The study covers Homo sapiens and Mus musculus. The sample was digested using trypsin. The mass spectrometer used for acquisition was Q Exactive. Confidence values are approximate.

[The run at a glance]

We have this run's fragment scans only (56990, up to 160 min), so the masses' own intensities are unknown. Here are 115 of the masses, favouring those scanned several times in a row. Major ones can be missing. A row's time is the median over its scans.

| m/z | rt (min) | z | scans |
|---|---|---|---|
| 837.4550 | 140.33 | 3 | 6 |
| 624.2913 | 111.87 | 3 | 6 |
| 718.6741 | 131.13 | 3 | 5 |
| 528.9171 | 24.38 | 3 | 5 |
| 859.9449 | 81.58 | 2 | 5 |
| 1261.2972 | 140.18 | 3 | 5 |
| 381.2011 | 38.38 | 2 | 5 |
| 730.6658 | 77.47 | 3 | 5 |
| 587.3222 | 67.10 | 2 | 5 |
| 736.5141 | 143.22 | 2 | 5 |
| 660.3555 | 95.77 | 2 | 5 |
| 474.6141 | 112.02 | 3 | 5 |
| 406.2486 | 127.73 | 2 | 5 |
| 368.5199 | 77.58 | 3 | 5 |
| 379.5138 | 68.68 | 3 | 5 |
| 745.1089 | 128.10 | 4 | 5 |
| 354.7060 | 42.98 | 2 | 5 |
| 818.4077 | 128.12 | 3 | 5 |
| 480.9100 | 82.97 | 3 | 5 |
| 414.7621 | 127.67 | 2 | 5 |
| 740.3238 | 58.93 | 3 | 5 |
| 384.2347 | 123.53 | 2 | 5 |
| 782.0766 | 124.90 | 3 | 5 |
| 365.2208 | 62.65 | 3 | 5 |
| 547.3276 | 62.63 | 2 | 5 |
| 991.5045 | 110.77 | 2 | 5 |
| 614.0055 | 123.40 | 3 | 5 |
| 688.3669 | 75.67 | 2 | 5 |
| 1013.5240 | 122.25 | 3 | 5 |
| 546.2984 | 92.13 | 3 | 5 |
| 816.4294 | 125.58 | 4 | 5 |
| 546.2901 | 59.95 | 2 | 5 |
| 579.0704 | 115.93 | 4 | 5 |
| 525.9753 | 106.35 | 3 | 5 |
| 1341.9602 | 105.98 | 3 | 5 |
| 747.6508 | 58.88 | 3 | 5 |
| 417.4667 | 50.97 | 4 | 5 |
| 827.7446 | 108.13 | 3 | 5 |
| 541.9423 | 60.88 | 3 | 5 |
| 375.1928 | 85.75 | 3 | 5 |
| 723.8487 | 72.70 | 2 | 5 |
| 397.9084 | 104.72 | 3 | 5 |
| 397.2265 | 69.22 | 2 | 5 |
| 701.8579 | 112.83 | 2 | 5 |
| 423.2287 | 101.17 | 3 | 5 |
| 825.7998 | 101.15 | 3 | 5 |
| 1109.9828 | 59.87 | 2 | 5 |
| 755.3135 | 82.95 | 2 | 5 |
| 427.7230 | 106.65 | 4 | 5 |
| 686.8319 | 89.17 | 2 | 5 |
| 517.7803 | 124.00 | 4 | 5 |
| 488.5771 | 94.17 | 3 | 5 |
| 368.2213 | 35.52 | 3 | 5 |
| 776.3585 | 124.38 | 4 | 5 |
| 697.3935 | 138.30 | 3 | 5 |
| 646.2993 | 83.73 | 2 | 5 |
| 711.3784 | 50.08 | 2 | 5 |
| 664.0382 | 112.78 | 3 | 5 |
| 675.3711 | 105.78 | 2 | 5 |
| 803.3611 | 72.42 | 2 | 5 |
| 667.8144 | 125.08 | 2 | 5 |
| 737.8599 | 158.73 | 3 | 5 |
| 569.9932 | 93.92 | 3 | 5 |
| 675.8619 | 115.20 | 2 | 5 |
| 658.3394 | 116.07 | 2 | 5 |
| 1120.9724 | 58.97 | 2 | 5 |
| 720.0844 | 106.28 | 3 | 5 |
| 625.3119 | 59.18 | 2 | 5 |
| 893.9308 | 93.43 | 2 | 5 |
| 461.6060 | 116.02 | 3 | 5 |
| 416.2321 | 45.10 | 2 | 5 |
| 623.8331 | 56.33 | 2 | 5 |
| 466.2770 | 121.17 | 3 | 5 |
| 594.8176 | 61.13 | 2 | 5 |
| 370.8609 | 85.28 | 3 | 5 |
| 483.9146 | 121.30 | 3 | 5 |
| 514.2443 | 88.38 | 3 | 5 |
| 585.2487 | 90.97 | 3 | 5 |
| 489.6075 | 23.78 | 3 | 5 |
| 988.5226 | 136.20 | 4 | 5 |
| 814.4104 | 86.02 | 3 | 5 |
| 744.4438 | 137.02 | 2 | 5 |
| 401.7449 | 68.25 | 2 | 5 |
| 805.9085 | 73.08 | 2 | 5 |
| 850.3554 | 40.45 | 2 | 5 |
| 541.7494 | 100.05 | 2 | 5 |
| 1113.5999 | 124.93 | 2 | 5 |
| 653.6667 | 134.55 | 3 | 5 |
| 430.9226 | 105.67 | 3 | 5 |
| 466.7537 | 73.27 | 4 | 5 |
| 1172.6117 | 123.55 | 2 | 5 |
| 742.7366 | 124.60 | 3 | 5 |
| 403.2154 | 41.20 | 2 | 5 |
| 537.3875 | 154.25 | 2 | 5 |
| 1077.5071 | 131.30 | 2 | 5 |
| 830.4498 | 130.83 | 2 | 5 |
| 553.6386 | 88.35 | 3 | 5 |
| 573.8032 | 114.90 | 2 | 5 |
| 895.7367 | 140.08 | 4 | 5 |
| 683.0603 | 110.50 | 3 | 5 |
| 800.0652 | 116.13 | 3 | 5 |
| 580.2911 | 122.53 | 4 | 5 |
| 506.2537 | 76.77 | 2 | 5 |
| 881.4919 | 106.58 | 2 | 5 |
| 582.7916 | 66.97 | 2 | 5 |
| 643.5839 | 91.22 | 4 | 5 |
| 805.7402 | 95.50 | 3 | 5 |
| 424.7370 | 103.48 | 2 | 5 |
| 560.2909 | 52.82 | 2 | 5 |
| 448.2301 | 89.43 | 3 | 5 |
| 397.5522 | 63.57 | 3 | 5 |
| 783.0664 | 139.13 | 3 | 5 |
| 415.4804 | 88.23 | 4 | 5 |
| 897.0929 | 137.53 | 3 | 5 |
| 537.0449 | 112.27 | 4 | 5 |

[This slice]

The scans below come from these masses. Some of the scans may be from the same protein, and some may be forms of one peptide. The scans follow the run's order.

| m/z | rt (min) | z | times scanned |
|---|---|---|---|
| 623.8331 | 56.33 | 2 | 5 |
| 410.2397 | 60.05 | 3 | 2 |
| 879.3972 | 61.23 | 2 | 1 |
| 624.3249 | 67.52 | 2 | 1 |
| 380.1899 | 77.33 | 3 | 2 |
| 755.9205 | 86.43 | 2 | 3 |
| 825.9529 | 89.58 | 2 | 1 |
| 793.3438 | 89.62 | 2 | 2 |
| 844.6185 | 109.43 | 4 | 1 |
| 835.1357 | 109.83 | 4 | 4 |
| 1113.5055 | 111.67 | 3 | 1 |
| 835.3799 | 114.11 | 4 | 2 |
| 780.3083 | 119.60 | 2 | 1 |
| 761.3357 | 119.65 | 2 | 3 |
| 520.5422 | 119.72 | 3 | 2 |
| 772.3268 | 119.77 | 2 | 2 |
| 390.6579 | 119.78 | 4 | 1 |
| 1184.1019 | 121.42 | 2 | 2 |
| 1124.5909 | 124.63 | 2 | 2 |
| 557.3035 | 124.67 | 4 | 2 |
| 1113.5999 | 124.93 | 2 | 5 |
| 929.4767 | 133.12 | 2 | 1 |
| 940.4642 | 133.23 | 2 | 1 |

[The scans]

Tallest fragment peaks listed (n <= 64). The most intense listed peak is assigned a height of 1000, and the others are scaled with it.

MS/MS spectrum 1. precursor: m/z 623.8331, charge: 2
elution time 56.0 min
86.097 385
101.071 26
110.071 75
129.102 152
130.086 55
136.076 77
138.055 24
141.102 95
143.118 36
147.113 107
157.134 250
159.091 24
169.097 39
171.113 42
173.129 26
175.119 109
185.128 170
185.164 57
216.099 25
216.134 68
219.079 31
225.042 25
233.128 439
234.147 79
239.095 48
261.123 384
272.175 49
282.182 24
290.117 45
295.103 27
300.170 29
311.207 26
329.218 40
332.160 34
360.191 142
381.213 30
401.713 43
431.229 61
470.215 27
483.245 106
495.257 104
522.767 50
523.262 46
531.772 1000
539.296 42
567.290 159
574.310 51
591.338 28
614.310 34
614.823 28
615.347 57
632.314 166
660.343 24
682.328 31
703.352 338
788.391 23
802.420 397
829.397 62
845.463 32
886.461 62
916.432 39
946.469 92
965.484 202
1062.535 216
Putative peptide: IAPYVAHNFSK
Match probability: 99%
Source protein: Pyruvate carboxylase, mitochondrial (PC, P11498)
Fragment assignments:
ion	m/z
y9^2	531.772
internal PY-28	233.128
y7	802.420
immonium L/I	86.097
internal PY	261.123
y6	703.352
a2	157.134
y9	1062.535
y8	965.484
b2	185.128
y5	632.314
y10^2	567.290
y1-18	129.102
internal PYV	360.191
y1	147.113
y8^2	483.245
y4	495.257
internal AP-28	141.102
y2	234.147
immonium Y	136.076
immonium H	110.071
y2-18	216.134
internal APYV	431.229
b6	615.347
y1-17	130.086
y9-18^2	522.767
y9-17^2	523.262
y7^2	401.713
internal VA	171.113
internal AP	169.097
internal VA-28	143.118
internal APY	332.160
y5-18	614.310
internal PYVAHN	682.328
y3	381.213
prec-18^2	614.823
internal AHNF	470.215
b3	282.182

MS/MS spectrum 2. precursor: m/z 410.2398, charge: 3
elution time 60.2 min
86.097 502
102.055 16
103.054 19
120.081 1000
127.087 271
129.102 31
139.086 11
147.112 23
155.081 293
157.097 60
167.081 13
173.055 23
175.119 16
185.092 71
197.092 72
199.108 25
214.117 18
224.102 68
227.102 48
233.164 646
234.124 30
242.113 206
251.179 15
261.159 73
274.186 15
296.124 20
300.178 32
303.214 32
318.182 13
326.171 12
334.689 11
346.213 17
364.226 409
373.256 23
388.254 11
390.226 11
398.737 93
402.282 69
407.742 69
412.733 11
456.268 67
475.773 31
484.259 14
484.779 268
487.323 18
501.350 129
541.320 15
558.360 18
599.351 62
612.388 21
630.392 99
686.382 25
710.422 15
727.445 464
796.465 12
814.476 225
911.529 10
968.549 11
Putative peptide: FIGPSPEVVRK
Match probability: 99%
Source protein: Pyruvate carboxylase, mitochondrial (PC, P11498)
Fragment assignments:
ion	m/z
immonium F	120.081
a2	233.164
immonium L/I	86.097
y6	727.445
y6^2	364.226
internal GP	155.081
internal GP-28	127.087
y9^2	484.779
y7	814.476
internal GPS	242.113
y4	501.350
y5	630.392
y7-18^2	398.737
b2	261.159
internal PS	185.092
y7^2	407.742
y3	402.282
internal GPS-18	224.102
y8^2	456.268
internal PS-28	157.097
internal PE	227.102
y2	303.214
y9-18^2	475.773
y1-18	129.102
internal PE-28	199.108
y1	147.112
y5-18	612.388
immonium E	102.055
y6-17	710.422
y4^2	251.179
y10^2	541.320
b5-18	484.259
internal PS-18	167.081
b3	318.182
y7-18	796.465
internal PEV	326.171
y9	968.549
y8	911.529

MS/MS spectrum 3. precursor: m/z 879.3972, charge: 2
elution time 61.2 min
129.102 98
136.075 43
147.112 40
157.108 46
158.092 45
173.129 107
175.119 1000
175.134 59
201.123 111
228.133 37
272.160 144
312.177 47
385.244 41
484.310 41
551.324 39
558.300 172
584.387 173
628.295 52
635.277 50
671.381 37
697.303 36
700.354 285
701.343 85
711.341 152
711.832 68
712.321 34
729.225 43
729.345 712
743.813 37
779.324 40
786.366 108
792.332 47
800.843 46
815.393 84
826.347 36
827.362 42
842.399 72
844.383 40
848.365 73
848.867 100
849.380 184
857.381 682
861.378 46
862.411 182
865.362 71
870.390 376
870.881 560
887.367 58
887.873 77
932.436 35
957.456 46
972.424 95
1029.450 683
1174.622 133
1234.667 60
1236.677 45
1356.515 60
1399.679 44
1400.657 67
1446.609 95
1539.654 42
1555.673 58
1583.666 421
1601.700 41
Putative peptide: TVAIYSEQDTGQMHR plus a sodium ion in place of a proton (+21.982 Da), site not determined
Match probability: 90%
Source protein: Pyruvate carboxylase, mitochondrial (PC, P11498)
Fragment assignments:
ion	m/z
y1	175.119
y6	729.345
b9	1029.450
prec-17^2	870.881
b14	1583.666
prec-18^2	870.390
y6-18	711.341
b3	272.160
b2	201.123
b7	786.366
a2	173.129
y8	972.424
b13	1446.609
y11-17	1356.515
a14	1555.673
y5	628.295
y2	312.177
b14^2	792.332
y1-18	157.108
y1-17	158.092
immonium Y	136.075
y7-17	827.362
y13-18	1539.654
b4	385.244
y13^2	779.324
y7	844.383
y12^2	743.813
y7-18	826.347
y6-17	712.321

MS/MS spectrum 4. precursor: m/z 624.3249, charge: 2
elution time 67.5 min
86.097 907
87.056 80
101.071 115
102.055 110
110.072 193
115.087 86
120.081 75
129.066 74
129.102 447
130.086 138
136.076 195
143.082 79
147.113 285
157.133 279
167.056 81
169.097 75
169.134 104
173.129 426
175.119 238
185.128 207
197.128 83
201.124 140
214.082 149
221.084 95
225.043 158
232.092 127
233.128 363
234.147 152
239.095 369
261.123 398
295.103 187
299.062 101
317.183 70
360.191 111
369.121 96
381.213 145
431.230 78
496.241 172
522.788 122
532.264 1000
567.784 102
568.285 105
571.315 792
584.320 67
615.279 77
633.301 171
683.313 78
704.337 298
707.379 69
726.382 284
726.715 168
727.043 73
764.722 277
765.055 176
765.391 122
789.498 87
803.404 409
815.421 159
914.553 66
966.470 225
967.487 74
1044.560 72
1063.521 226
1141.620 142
Compared with scan 1, this peptide measures about 0.98 Da heavier. Shared peaks include scan 1's b2, y1, y2 and y3. Moved by the same mass: that scan's y4 to 496.241, y5 to 633.301, y6 to 704.337, y7 to 803.404, y8 to 966.470.
Putative peptide: IAPYVAHN(+0.98)FSK
Match probability: 99%
Source protein: Pyruvate carboxylase, mitochondrial (PC, P11498)
Fragment assignments:
ion	m/z
y9^2	532.264
immonium L/I	86.097
y1-18	129.102
y7	803.404
internal PY	261.123
internal PY-28	233.128
y6	704.337
y1	147.113
a2	157.133
y9	1063.521
y8	966.470
b2	185.128
immonium Y	136.076
immonium H	110.072
y4	496.241
y5	633.301
y2	234.147
y3	381.213
y1-17	130.086
internal PYV	360.191
internal PYVAH	568.285
y10^2	567.784
internal APYV	431.230
internal PYVAHN(+0.98)	683.313
immonium F	120.081
internal AP	169.097

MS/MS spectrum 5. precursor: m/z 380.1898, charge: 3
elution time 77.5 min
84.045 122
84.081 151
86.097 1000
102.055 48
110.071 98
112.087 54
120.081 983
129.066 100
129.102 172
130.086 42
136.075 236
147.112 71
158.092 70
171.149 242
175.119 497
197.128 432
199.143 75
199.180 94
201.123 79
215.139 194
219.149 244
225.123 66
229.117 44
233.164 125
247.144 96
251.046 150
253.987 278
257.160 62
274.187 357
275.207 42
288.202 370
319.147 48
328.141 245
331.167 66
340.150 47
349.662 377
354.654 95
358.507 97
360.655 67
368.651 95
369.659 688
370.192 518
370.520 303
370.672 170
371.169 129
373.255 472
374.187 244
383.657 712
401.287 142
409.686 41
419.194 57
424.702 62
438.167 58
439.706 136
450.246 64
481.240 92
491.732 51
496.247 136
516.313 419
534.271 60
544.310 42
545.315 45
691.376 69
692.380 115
Putative peptide: FIGPSPEVVR + a calcium ion in place of two protons (+37.947 Da) (site open)
Match probability: 90%
Source protein: Pyruvate carboxylase, mitochondrial (PC, P11498)
Fragment assignments:
ion	m/z
immonium L/I	86.097
immonium F	120.081
y1	175.119
y3	373.255
y2	274.187
prec-18^3	374.187
y8^2	439.706
y9^2	496.247
a2	233.164
y1-17	158.092
y9^3	331.167
y2-17	257.160
immonium R-17	112.087

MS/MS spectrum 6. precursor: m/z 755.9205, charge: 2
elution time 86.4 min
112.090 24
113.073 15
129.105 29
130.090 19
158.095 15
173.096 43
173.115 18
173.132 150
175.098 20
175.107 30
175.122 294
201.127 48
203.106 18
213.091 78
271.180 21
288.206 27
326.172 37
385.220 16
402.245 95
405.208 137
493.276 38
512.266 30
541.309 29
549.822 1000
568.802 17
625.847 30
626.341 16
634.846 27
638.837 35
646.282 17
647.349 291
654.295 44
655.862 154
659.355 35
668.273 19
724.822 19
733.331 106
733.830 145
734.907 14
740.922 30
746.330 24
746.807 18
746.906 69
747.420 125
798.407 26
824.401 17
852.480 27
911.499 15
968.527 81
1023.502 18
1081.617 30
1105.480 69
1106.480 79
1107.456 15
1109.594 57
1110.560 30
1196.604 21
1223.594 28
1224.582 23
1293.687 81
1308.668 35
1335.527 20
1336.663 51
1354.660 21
Putative peptide: SLPDLGLRQENIR
Match probability: 99%
Source protein: Pyruvate carboxylase, mitochondrial (PC, P11498)
Fragment assignments:
ion	m/z
y9^2	549.822
y1	175.122
y11-17^2	647.349
y11^2	655.862
prec-17^2	747.420
y3	402.245
y8-17	968.527
y11-17	1293.687
prec-18^2	746.906
b10	1109.594
b2	201.127
y8^2	493.276
internal LPD	326.172
y5	659.355
y9-17	1081.617
y9-17^2	541.309
b8	852.480
y2	288.206
y6-17	798.407
y2-17	271.180
y3-17	385.220
y7-17	911.499
y1-17	158.095

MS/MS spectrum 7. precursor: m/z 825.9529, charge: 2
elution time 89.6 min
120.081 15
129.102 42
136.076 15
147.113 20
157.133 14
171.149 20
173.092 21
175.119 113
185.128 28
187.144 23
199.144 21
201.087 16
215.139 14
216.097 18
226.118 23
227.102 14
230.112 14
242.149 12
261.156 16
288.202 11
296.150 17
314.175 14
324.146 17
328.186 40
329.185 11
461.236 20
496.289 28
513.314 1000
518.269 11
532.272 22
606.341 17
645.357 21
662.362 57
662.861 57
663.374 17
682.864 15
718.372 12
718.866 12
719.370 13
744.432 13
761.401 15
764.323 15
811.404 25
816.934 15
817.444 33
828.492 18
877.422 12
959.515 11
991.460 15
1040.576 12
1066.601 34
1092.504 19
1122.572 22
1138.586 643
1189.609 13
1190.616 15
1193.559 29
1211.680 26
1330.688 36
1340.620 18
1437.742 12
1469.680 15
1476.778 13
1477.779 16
Putative peptide: unidentified

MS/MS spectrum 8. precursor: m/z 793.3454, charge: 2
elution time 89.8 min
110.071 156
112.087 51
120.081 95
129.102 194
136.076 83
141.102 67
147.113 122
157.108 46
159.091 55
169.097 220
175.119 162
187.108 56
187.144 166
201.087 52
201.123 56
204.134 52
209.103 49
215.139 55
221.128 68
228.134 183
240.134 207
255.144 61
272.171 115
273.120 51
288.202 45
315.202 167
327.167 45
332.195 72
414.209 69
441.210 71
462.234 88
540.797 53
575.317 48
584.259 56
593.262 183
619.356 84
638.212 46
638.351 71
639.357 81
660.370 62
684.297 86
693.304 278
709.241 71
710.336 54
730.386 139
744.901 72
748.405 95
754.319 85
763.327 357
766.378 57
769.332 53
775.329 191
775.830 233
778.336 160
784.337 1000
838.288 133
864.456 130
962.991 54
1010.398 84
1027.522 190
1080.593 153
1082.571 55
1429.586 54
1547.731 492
Putative peptide: AEAEAQAEELSFPR with a calcium ion in place of two protons (+37.947 Da); the site is not settled
Match probability: 90%
Source protein: Pyruvate carboxylase, mitochondrial (PC, P11498)
Fragment assignments:
ion	m/z
prec-18^2	784.337
y12^2	693.304
y1	175.119
y6-18	730.386
b8	838.288
y2	272.171
y6	748.405
immonium F	120.081
y12-18^2	684.297
y5	619.356
b7	709.241
y2-17	255.144
b2	201.087
immonium R-17	112.087
y1-18	157.108
b6	638.212

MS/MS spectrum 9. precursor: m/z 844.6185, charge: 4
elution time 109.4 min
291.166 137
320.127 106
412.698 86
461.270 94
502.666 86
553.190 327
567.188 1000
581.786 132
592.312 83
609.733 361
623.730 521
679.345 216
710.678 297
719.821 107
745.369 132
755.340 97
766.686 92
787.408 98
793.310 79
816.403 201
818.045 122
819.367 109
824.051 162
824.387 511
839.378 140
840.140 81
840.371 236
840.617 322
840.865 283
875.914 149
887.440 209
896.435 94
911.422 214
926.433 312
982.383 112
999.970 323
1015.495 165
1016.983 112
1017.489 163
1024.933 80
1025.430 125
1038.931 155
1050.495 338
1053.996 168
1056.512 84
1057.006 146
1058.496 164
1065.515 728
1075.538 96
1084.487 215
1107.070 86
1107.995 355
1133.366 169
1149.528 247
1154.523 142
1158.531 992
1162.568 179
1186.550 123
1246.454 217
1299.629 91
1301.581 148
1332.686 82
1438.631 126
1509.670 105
Putative peptide: SGNSDVYENEIPGGQYTNLHFQAHSMGLGSK + a calcium ion in place of two protons (+37.947 Da) (site open)
Match probability: 40%
Other contenders: other (prob. 60%)
Source protein: Pyruvate carboxylase, mitochondrial (PC, P11498), if the peptide is right
Fragment assignments:
ion	m/z
y20^2	1065.515
prec-17^4 M+1	840.617
y20^3	710.678
prec-17^4 M+2	840.865
prec-17^4	840.371
b11	1246.454
y7	679.345
y9	887.440
y8	816.403
y11	1162.568
b10	1133.366
y10	1015.495
y19^2 M+1	1017.489
y20-17^2	1057.006
y3	291.166
y11^2	581.786
y19^2	1016.983
y5	461.270
y12	1299.629
y20-18^2	1056.512
y6	592.312

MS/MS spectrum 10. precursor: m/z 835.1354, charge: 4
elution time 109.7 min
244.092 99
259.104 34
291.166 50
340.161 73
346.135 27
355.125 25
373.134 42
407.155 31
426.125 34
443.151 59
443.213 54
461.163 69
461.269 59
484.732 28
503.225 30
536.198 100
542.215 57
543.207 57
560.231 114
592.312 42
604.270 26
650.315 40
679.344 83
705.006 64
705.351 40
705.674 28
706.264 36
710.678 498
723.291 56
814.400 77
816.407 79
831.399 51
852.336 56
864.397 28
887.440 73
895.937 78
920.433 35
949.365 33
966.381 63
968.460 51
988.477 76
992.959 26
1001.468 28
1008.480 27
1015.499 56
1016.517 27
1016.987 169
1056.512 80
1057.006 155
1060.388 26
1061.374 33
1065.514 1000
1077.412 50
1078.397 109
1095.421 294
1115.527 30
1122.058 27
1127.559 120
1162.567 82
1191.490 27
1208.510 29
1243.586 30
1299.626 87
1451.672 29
Putative peptide: SGNSDVYENEIPGGQYTNLHFQAHSMGLGSK
Match probability: 99%
Source protein: Pyruvate carboxylase, mitochondrial (PC, P11498)
Fragment assignments:
ion	m/z
y20^2	1065.514
y20^3	710.678
b10	1095.421
y19^2	1016.987
y20-17^2	1057.006
b6	560.231
b10-17	1078.397
internal YENE	536.198
internal EN	244.092
y12	1299.626
y7	679.344
y11	1162.567
y20-18^2	1056.512
y8	816.407
y16^2	895.937
y15^2	814.400
y18^2	988.477
internal PGGQ	340.161
y9	887.440
b5	461.163
b9	966.381
b5-18	443.151
y5	461.269
b6-18	542.215
b6-17	543.207
b8	852.336
b7	723.291
y10	1015.499
b10-18	1077.412
y3	291.166
internal ENE	373.134
y6	592.312
y12^2	650.315
b7-17	706.264
b3	259.104
internal YEN	407.155
internal PGGQY	503.225
b11	1208.510
y19-17^2	1008.480
b4	346.135
y21^2	1122.058
b11-17	1191.490
internal PGGQYT	604.270
internal ENE-18	355.125

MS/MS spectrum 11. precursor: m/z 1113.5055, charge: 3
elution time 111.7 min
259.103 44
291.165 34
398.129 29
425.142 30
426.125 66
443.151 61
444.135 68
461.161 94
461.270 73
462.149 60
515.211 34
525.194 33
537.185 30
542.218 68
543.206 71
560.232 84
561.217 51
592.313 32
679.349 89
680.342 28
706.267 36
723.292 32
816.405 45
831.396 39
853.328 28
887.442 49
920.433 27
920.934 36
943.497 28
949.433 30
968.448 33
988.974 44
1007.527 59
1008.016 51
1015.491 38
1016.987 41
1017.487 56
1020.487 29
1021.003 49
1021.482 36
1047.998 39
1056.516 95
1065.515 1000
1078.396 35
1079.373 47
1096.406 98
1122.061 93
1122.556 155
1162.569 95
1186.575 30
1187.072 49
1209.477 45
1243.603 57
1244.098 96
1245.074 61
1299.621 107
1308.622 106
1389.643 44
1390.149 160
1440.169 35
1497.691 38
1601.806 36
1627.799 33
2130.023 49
Against scan 10, this peptide measures about 0.98 Da heavier. Shared peaks include scan 10's y8, y9, y10, y11, y12, y19^2, y20^2 and y21^2. Moved by the same mass: scan 10's b10 to 1096.406, b11 to 1209.477.
Putative peptide: SGNSDVYEN(+0.98)EIPGGQYTNLHFQAHSMGLGSK
Match probability: 70%
Other contenders: other (prob. 30%)
Source protein: Pyruvate carboxylase, mitochondrial (PC, P11498), if the peptide is right
Fragment assignments:
ion	m/z
y20^2	1065.515
y25^2	1390.149
y21^2 M+1	1122.556
y12	1299.621
y24^2	1308.622
b10	1096.406
y23^2	1244.098
y11	1162.569
y20-18^2	1056.516
b5	461.161
y21^2	1122.061
y7	679.349
b6	560.232
y5	461.270
b6-17	543.206
b5-17	444.135
b6-18	542.218
b5-18	443.151
y19^2 M+1	1017.487
y20	2130.023
y22^2 M+1	1187.072
y9	887.442
b10-17	1079.373
b11	1209.477
y8	816.405
b3	259.103
y19^2	1016.987
y10	1015.491
b7-17	706.267
b10-18	1078.396
y3	291.165
y15	1627.799
b7	723.292
y6	592.313
internal YEN(+0.98)E	537.185
y22^2	1186.575

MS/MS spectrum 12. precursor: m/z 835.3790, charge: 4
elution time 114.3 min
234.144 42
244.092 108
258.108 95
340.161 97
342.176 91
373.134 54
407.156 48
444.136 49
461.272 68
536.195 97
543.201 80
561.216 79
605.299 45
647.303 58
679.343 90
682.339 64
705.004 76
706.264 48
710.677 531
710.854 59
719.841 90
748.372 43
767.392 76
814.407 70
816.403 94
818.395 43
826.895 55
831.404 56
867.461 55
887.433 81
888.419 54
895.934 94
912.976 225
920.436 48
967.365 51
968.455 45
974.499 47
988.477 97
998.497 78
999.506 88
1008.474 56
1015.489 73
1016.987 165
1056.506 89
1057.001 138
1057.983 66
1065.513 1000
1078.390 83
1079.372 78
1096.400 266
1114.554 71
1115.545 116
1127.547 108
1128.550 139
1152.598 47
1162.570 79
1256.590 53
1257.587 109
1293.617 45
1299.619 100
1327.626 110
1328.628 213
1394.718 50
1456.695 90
Against scan 10, this peptide measures about 0.97 Da heavier. Recurring here: that scan's y11, y12, y15^2, y16^2, y18^2, y19^2, y20^2 and y20^3. Moved by the same mass: that scan's b6 to 561.216, b9 to 967.365, b10 to 1096.400.
Putative peptide: SGN(+0.98)SDVYENEIPGGQYTNLHFQAHSMGLGSK
Match probability: 90%
Source protein: Pyruvate carboxylase, mitochondrial (PC, P11498)
Fragment assignments:
ion	m/z
y20^2	1065.513
y20^3	710.677
b10	1096.400
y19^2	1016.987
y20-17^2	1057.001
internal EN	244.092
y12	1299.619
internal YENE	536.195
y18^2	988.477
internal PGGQ	340.161
y16^2	895.934
y8	816.403
y7	679.343
y20-18^2	1056.506
b10-18	1078.390
y9	887.433
b6-18	543.201
b6	561.216
y11	1162.570
b10-17	1079.372
y10	1015.489
y15^2	814.407
y5	461.272
y19-17^2	1008.474
internal ENE	373.134
b9	967.365
b5-18	444.136
internal YEN	407.156
b7-18	706.264
y21^3	748.372
y2	234.144

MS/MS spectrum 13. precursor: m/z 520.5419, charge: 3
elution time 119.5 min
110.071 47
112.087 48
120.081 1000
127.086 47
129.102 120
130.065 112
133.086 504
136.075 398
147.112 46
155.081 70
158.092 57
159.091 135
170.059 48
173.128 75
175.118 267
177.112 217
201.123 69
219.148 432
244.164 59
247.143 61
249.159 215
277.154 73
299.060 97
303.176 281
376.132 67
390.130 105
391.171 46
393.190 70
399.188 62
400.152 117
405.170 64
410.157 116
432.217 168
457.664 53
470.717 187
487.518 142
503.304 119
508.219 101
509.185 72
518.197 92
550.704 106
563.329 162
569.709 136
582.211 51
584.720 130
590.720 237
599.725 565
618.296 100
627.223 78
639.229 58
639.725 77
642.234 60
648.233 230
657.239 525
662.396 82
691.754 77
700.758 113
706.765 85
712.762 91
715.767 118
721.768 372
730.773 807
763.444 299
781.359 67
Putative peptide: VFDYSEYWEGAR with a calcium ion in place of two protons (+37.947 Da) (unlocalised)
Match probability: 90%
Source protein: Pyruvate carboxylase, mitochondrial (PC, P11498)
Fragment assignments:
ion	m/z
immonium F	120.081
y11^2	730.773
y9^2	599.725
y10^2	657.239
a2	219.148
immonium Y	136.075
y11-18^2	721.768
y3	303.176
y1	175.118
y9-18^2	590.720
y10-18^2	648.233
y4	432.217
y11^3	487.518
immonium W	159.091
y9^3	400.152
y5	618.296
y8^2	518.197
y8-18^2	509.185
y6	781.359
b2	247.143
y1-17	158.092
immonium R-17	112.087

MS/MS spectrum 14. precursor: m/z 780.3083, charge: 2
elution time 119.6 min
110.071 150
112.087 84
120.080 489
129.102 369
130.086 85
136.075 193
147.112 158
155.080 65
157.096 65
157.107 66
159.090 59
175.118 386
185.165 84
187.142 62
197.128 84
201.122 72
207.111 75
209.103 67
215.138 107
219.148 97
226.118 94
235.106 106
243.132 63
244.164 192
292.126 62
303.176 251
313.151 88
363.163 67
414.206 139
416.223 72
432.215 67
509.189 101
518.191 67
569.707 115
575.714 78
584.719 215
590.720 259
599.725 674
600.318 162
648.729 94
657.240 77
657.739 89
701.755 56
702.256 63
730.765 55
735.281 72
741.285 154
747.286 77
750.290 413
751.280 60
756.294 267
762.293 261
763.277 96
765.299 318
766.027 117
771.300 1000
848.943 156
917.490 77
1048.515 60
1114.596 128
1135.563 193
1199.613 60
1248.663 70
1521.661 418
Putative peptide: unidentified

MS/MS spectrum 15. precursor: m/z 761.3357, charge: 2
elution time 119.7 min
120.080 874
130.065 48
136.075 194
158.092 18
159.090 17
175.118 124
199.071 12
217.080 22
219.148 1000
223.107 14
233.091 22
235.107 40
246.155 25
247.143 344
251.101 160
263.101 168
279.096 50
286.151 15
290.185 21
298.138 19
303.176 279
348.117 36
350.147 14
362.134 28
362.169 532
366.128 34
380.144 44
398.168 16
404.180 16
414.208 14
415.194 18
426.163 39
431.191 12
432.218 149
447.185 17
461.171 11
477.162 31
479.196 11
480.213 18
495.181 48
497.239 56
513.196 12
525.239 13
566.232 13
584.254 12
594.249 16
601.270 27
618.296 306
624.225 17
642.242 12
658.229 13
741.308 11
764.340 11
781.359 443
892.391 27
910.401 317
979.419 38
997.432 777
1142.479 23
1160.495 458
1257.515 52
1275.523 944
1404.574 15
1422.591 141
Against scan 13, the neutral mass is about 37.95 Da lighter. Shared peaks include scan 13's b2, y1, y3, y4, y5 and y6.
Putative peptide: VFDYSEYWEGAR
Match probability: 99%
Source protein: Pyruvate carboxylase, mitochondrial (PC, P11498)
Fragment assignments:
ion	m/z
a2	219.148
y10	1275.523
immonium F	120.080
y8	997.432
b3	362.169
y9	1160.495
y6	781.359
b2	247.143
y7	910.401
y5	618.296
y3	303.176
immonium Y	136.075
internal FD	263.101
internal YS	251.101
y4	432.218
y11	1422.591
y1	175.118
y10-18	1257.515
internal DY	279.096
internal YSE	380.144
internal FD-28	235.107
internal FDY	426.163
y8-18	979.419
internal DYS-18	348.117
internal DYS	366.128
internal YSE-18	362.134
y5-17	601.270
y7-18	892.391
y2	246.155
y9-18	1142.479
internal YS-18	233.091
internal SE	217.080
y4-17	415.194
y1-17	158.092
immonium W	159.090
b5-18	594.249
y3-17	286.151
y11-18	1404.574
internal YW	350.147
y4-18	414.208
internal YS-28	223.107
internal FDYS	513.196
internal SE-18	199.071
y6-17	764.340
b6	741.308

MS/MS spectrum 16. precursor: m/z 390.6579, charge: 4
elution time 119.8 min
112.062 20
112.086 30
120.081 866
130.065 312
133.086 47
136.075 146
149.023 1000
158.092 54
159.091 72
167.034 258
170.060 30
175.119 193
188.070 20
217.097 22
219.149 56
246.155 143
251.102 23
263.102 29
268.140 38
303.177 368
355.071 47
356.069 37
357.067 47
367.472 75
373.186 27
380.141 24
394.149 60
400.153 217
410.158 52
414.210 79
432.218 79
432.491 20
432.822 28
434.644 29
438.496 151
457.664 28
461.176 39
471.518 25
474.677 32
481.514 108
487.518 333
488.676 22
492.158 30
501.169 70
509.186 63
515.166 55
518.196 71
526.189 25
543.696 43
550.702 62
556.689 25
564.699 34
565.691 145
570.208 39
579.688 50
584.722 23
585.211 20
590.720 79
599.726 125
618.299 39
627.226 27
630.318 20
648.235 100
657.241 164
The same neutral mass as scan 13, in a different charge state and at about the same time. Shared peaks include scan 13's y1, y3, y4, y5, y8^2, y9^2 and y10^2.
Putative peptide: VFDYSEYWEGAR, carrying a calcium ion in place of two protons (+37.947 Da) at an undetermined site
Match probability: 90%
Source protein: Pyruvate carboxylase, mitochondrial (PC, P11498)
Fragment assignments:
ion	m/z
immonium F	120.081
y3	303.177
y1	175.119
y10^2	657.241
immonium Y	136.075
y2	246.155
y9^2	599.726
y10-18^2	648.235
y9-18^2	590.720
y4-18	414.210
y4	432.218
immonium W	159.091
y8^2	518.196
y8-18^2	509.186
a2	219.149
y1-17	158.092
y5	618.299
y7^2	474.677
immonium R-17	112.086
internal FD	263.102
internal YS	251.102

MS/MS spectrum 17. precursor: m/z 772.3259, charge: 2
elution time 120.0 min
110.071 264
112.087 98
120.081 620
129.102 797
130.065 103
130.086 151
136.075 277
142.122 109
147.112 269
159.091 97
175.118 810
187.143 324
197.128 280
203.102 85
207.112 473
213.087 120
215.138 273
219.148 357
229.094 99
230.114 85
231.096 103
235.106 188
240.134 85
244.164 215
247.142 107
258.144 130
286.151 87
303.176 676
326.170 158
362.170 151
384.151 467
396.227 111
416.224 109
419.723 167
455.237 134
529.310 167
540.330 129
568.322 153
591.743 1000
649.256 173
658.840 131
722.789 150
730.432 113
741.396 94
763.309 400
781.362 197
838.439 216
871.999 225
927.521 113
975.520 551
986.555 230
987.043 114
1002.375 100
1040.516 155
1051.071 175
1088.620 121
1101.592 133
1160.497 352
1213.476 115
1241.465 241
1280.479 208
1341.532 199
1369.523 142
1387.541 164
Compared with scan 15, this peptide measures about 21.98 Da heavier. Shared peaks include scan 15's b2, y1, y3, y6 and y9. Moved by the same mass: that scan's b3 to 384.151.
Putative peptide: VFDYSEYWEGAR with a sodium ion in place of a proton (+21.982 Da); the site is not settled
Match probability: 90%
Source protein: Pyruvate carboxylase, mitochondrial (PC, P11498)
Fragment assignments:
ion	m/z
y1	175.118
y3	303.176
immonium F	120.081
b3	384.151
a2	219.148
y9	1160.497
immonium Y	136.075
b9	1241.465
b10-18	1280.479
a11	1341.532
y6	781.362
y10^2	649.256
y11^2	722.789
b11	1369.523
a9	1213.476
b2	247.142
immonium R-17	112.087
immonium W	159.091
y3-17	286.151

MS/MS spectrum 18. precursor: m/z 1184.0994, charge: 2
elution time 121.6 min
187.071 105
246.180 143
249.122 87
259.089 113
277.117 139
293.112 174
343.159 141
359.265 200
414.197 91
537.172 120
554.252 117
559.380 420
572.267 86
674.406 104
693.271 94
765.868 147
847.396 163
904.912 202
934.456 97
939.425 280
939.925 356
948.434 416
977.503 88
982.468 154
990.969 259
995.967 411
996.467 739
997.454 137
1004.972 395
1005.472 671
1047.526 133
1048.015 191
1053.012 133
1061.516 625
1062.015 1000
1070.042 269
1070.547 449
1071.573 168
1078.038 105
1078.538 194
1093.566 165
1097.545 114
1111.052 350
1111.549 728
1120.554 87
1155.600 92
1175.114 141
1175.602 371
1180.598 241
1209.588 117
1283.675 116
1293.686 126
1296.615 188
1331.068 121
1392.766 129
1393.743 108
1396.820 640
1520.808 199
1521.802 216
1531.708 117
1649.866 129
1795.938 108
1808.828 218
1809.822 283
Putative peptide: no peptide assigned

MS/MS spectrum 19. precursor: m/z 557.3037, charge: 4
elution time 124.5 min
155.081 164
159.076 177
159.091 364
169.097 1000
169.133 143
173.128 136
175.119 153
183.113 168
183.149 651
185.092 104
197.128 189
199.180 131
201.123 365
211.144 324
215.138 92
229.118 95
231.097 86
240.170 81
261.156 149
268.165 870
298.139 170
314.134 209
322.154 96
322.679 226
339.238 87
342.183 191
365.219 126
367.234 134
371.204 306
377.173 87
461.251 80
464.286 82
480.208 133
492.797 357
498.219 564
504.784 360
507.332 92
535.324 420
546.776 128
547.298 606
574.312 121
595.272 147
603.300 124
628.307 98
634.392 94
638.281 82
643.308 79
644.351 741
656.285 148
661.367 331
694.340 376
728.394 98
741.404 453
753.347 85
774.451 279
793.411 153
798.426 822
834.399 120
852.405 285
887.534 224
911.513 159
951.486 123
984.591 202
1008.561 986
Putative peptide: ASPSPTDPVVPAVPIGPPPAGFR
Match probability: 99%
Source protein: Pyruvate carboxylase, mitochondrial (PC, P11498)
Fragment assignments:
ion	m/z
y10	1008.561
internal VPA	268.165
y8	798.426
y6	644.351
y5	547.298
internal PSPTD	498.219
y7	741.404
internal PAVPIG	535.324
y10^2	504.784
y7^2	371.204
b9	852.405
y6^2	322.679
internal PTD	314.134
b2	159.076
y9	911.513
y1	175.119
b7	656.285
internal PSPTDP	595.272
internal VVPA	367.234
internal PAVP	365.219
b10	951.486
b9-18	834.399
b8	753.347
internal PVVPA	464.286
b7-18	638.281

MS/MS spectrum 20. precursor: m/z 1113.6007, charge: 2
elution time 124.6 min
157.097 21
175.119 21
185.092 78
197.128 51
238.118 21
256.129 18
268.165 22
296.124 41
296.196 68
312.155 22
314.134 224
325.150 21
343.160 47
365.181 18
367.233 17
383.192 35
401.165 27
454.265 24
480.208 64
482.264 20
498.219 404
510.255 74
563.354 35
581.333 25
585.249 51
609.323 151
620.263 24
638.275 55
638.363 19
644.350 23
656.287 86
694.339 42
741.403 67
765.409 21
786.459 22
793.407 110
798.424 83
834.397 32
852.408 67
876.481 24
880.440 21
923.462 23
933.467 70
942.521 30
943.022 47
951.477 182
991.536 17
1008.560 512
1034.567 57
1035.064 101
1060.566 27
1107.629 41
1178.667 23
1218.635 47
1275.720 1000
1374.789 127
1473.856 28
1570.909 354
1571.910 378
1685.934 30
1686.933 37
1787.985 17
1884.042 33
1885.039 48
The same neutral mass as scan 19, at another charge and at about the same time. Shared peaks include that scan's b7, b9, b10, y1, y6, y7, y8 and y10.
Putative peptide: ASPSPTDPVVPAVPIGPPPAGFR
Match probability: 99%
Source protein: Pyruvate carboxylase, mitochondrial (PC, P11498)
Fragment assignments:
ion	m/z
y13	1275.720
y10	1008.560
internal PSPTD	498.219
y16 M+1	1571.910
y16	1570.909
internal PTD	314.134
b10	951.477
internal PTDPVV	609.323
y14	1374.789
y21^2 M+1	1035.064
b7	656.287
y8	798.424
internal SP	185.092
internal PTDPV	510.255
b10-18	933.467
internal PVV	296.196
y7	741.403
b9	852.408
y21^2	1034.567
b7-18	638.275
internal PV	197.128
y19 M+1	1885.039
b4	343.160
y19^2 M+1	943.022
b13	1218.635
internal PTD-18	296.124
y11	1107.629
y17 M+1	1686.933
internal PSPT	383.192
internal PVVPAV	563.354
y19	1884.042
b9-18	834.397
y19^2	942.521
y17	1685.934
y15	1473.856
internal SPTD	401.165
y12	1178.667
y6	644.350
internal DPV	312.155
internal VPA	268.165
b3-18	238.118
b4-18	325.150
y1	175.119
internal SP-28	157.097
y13^2	638.363
b3	256.129
y10-17	991.536
internal VVPA	367.233

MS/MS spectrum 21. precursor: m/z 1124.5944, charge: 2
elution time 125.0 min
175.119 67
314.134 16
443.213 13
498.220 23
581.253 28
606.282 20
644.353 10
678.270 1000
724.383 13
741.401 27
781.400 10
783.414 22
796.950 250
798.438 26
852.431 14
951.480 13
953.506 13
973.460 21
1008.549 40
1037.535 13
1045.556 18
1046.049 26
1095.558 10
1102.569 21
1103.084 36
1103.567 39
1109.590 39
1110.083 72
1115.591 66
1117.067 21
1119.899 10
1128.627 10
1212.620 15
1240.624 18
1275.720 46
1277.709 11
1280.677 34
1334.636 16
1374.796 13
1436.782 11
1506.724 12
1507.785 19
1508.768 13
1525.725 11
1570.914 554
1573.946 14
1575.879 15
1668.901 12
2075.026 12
Putative peptide: ASPSPTDPVVPAVPIGPPPAGFR and a sodium ion in place of a proton (+21.982 Da), position not fixed by the fragments
Match probability: 40%
Other contenders: other (prob. 60%)
Source protein: Pyruvate carboxylase, mitochondrial (PC, P11498), if the peptide is right
Fragment assignments:
ion	m/z
b7	678.270
y16	1570.914
y1	175.119
prec-18^2	1115.591
y13	1275.720
y10	1008.549
y7	741.401
y8	798.438
y21^2 M+1	1046.049
b10	973.460
b16	1507.785
y21^2	1045.556
b13	1240.624
a13	1212.620
y7-17	724.383
y19^2	953.506
y14	1374.796
y6	644.353
y8-17	781.400

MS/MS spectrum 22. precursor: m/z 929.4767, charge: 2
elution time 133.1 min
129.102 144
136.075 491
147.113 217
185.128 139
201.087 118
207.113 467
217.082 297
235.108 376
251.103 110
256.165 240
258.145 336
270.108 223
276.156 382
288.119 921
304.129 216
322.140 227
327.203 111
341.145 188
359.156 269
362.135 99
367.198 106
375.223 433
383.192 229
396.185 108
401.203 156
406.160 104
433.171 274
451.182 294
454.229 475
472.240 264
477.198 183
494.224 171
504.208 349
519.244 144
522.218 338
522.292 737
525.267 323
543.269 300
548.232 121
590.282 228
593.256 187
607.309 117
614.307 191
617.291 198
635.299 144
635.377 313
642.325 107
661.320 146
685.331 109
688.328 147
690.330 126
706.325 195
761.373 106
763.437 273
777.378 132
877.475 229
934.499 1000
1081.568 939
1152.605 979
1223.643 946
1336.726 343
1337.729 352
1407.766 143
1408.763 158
Putative peptide: AYSEALAAFGNGALFVEK
Match probability: 99%
Source protein: Pyruvate carboxylase, mitochondrial (PC, P11498)
Fragment assignments:
ion	m/z
y9	934.499
y11	1152.605
y12	1223.643
y10	1081.568
internal SEA	288.119
y4	522.292
immonium Y	136.075
a2	207.113
y3	375.223
y2	276.156
b2	235.108
y13 M+1	1337.729
b5-18	504.208
y13	1336.726
b5	522.218
y2-18	258.145
y5	635.377
internal SE	217.082
b4	451.182
b4-18	433.171
y7	763.437
internal ALA	256.165
y8	877.475
b3	322.140
internal SEA-18	270.108
y1	147.113
b3-18	304.129
b6-18	617.291
a5	494.224
y14 M+1	1408.763
internal SEAL	401.203
b7-18	688.328
y1-18	129.102
b6	635.299
y14	1407.766
internal AL	185.128
b8	777.378
internal EA	201.087
a6	607.309
internal ALAA	327.203
internal YS	251.103

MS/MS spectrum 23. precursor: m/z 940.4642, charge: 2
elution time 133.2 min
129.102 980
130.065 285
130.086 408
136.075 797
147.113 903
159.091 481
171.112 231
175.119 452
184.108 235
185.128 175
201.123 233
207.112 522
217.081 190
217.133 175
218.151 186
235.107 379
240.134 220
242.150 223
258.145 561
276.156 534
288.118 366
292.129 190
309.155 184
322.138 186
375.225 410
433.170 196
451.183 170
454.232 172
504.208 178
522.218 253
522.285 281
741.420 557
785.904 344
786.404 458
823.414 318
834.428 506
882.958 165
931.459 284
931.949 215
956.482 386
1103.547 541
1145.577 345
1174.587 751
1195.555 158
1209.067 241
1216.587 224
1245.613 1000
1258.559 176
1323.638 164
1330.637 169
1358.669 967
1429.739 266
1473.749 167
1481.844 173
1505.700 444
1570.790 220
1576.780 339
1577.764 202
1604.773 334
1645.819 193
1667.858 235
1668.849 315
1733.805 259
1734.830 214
Putative peptide: no confident match

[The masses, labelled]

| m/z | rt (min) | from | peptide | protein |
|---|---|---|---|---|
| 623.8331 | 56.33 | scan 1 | IAPYVAHNFSK | PC |
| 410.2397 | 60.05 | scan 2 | FIGPSPEVVRK | PC |
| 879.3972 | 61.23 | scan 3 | TVAIYSEQDTGQMHR, carrying a sodium ion in place of a proton (+21.982 Da) at an undetermined site | PC |
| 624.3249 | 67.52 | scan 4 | IAPYVAHN(+0.98)FSK | PC |
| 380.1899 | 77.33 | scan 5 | FIGPSPEVVR and a calcium ion in place of two protons (+37.947 Da), position not fixed by the fragments | PC |
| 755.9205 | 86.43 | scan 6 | SLPDLGLRQENIR | PC |
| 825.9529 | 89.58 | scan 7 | unknown | - |
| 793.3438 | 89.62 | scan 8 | AEAEAQAEELSFPR, carrying a calcium ion in place of two protons (+37.947 Da) at an undetermined site | PC |
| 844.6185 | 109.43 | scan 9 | SGNSDVYENEIPGGQYTNLHFQAHSMGLGSK with a calcium ion in place of two protons (+37.947 Da) (unlocalised) (only a guess) | PC, if the peptide is right |
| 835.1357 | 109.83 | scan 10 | SGNSDVYENEIPGGQYTNLHFQAHSMGLGSK | PC |
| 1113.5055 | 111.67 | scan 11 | SGNSDVYEN(+0.98)EIPGGQYTNLHFQAHSMGLGSK (uncertain) | PC, if the peptide is right |
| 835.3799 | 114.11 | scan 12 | SGN(+0.98)SDVYENEIPGGQYTNLHFQAHSMGLGSK | PC |
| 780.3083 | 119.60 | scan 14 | unknown | - |
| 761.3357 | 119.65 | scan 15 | VFDYSEYWEGAR | PC |
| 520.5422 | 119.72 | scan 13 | VFDYSEYWEGAR plus a calcium ion in place of two protons (+37.947 Da), site not determined | PC |
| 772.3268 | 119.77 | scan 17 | VFDYSEYWEGAR plus a sodium ion in place of a proton (+21.982 Da), site not determined | PC |
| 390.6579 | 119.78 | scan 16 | VFDYSEYWEGAR plus a calcium ion in place of two protons (+37.947 Da), site not determined | PC |
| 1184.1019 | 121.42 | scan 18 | unknown | - |
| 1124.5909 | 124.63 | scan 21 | ASPSPTDPVVPAVPIGPPPAGFR, carrying a sodium ion in place of a proton (+21.982 Da) at an undetermined site (only a guess) | PC, if the peptide is right |
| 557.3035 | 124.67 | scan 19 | ASPSPTDPVVPAVPIGPPPAGFR | PC |
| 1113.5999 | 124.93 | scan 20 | ASPSPTDPVVPAVPIGPPPAGFR | PC |
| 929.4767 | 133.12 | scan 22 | AYSEALAAFGNGALFVEK | PC |
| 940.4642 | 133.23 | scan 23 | unknown | - |

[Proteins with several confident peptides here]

- Scans 1, 2, 3, 4, 5, 6, 8, 10, 12, 13, 15, 16, 17, 19, 20 and 22: 10 peptides of Pyruvate carboxylase, mitochondrial (PC, P11498). These scans cover residues 63-77, 138-148, 220-237, 356-368, 520-542, 590-600, 831-842, 856-886 and 929-942 of its 1178 residues. Scans 9, 11 and 21 may belong here too.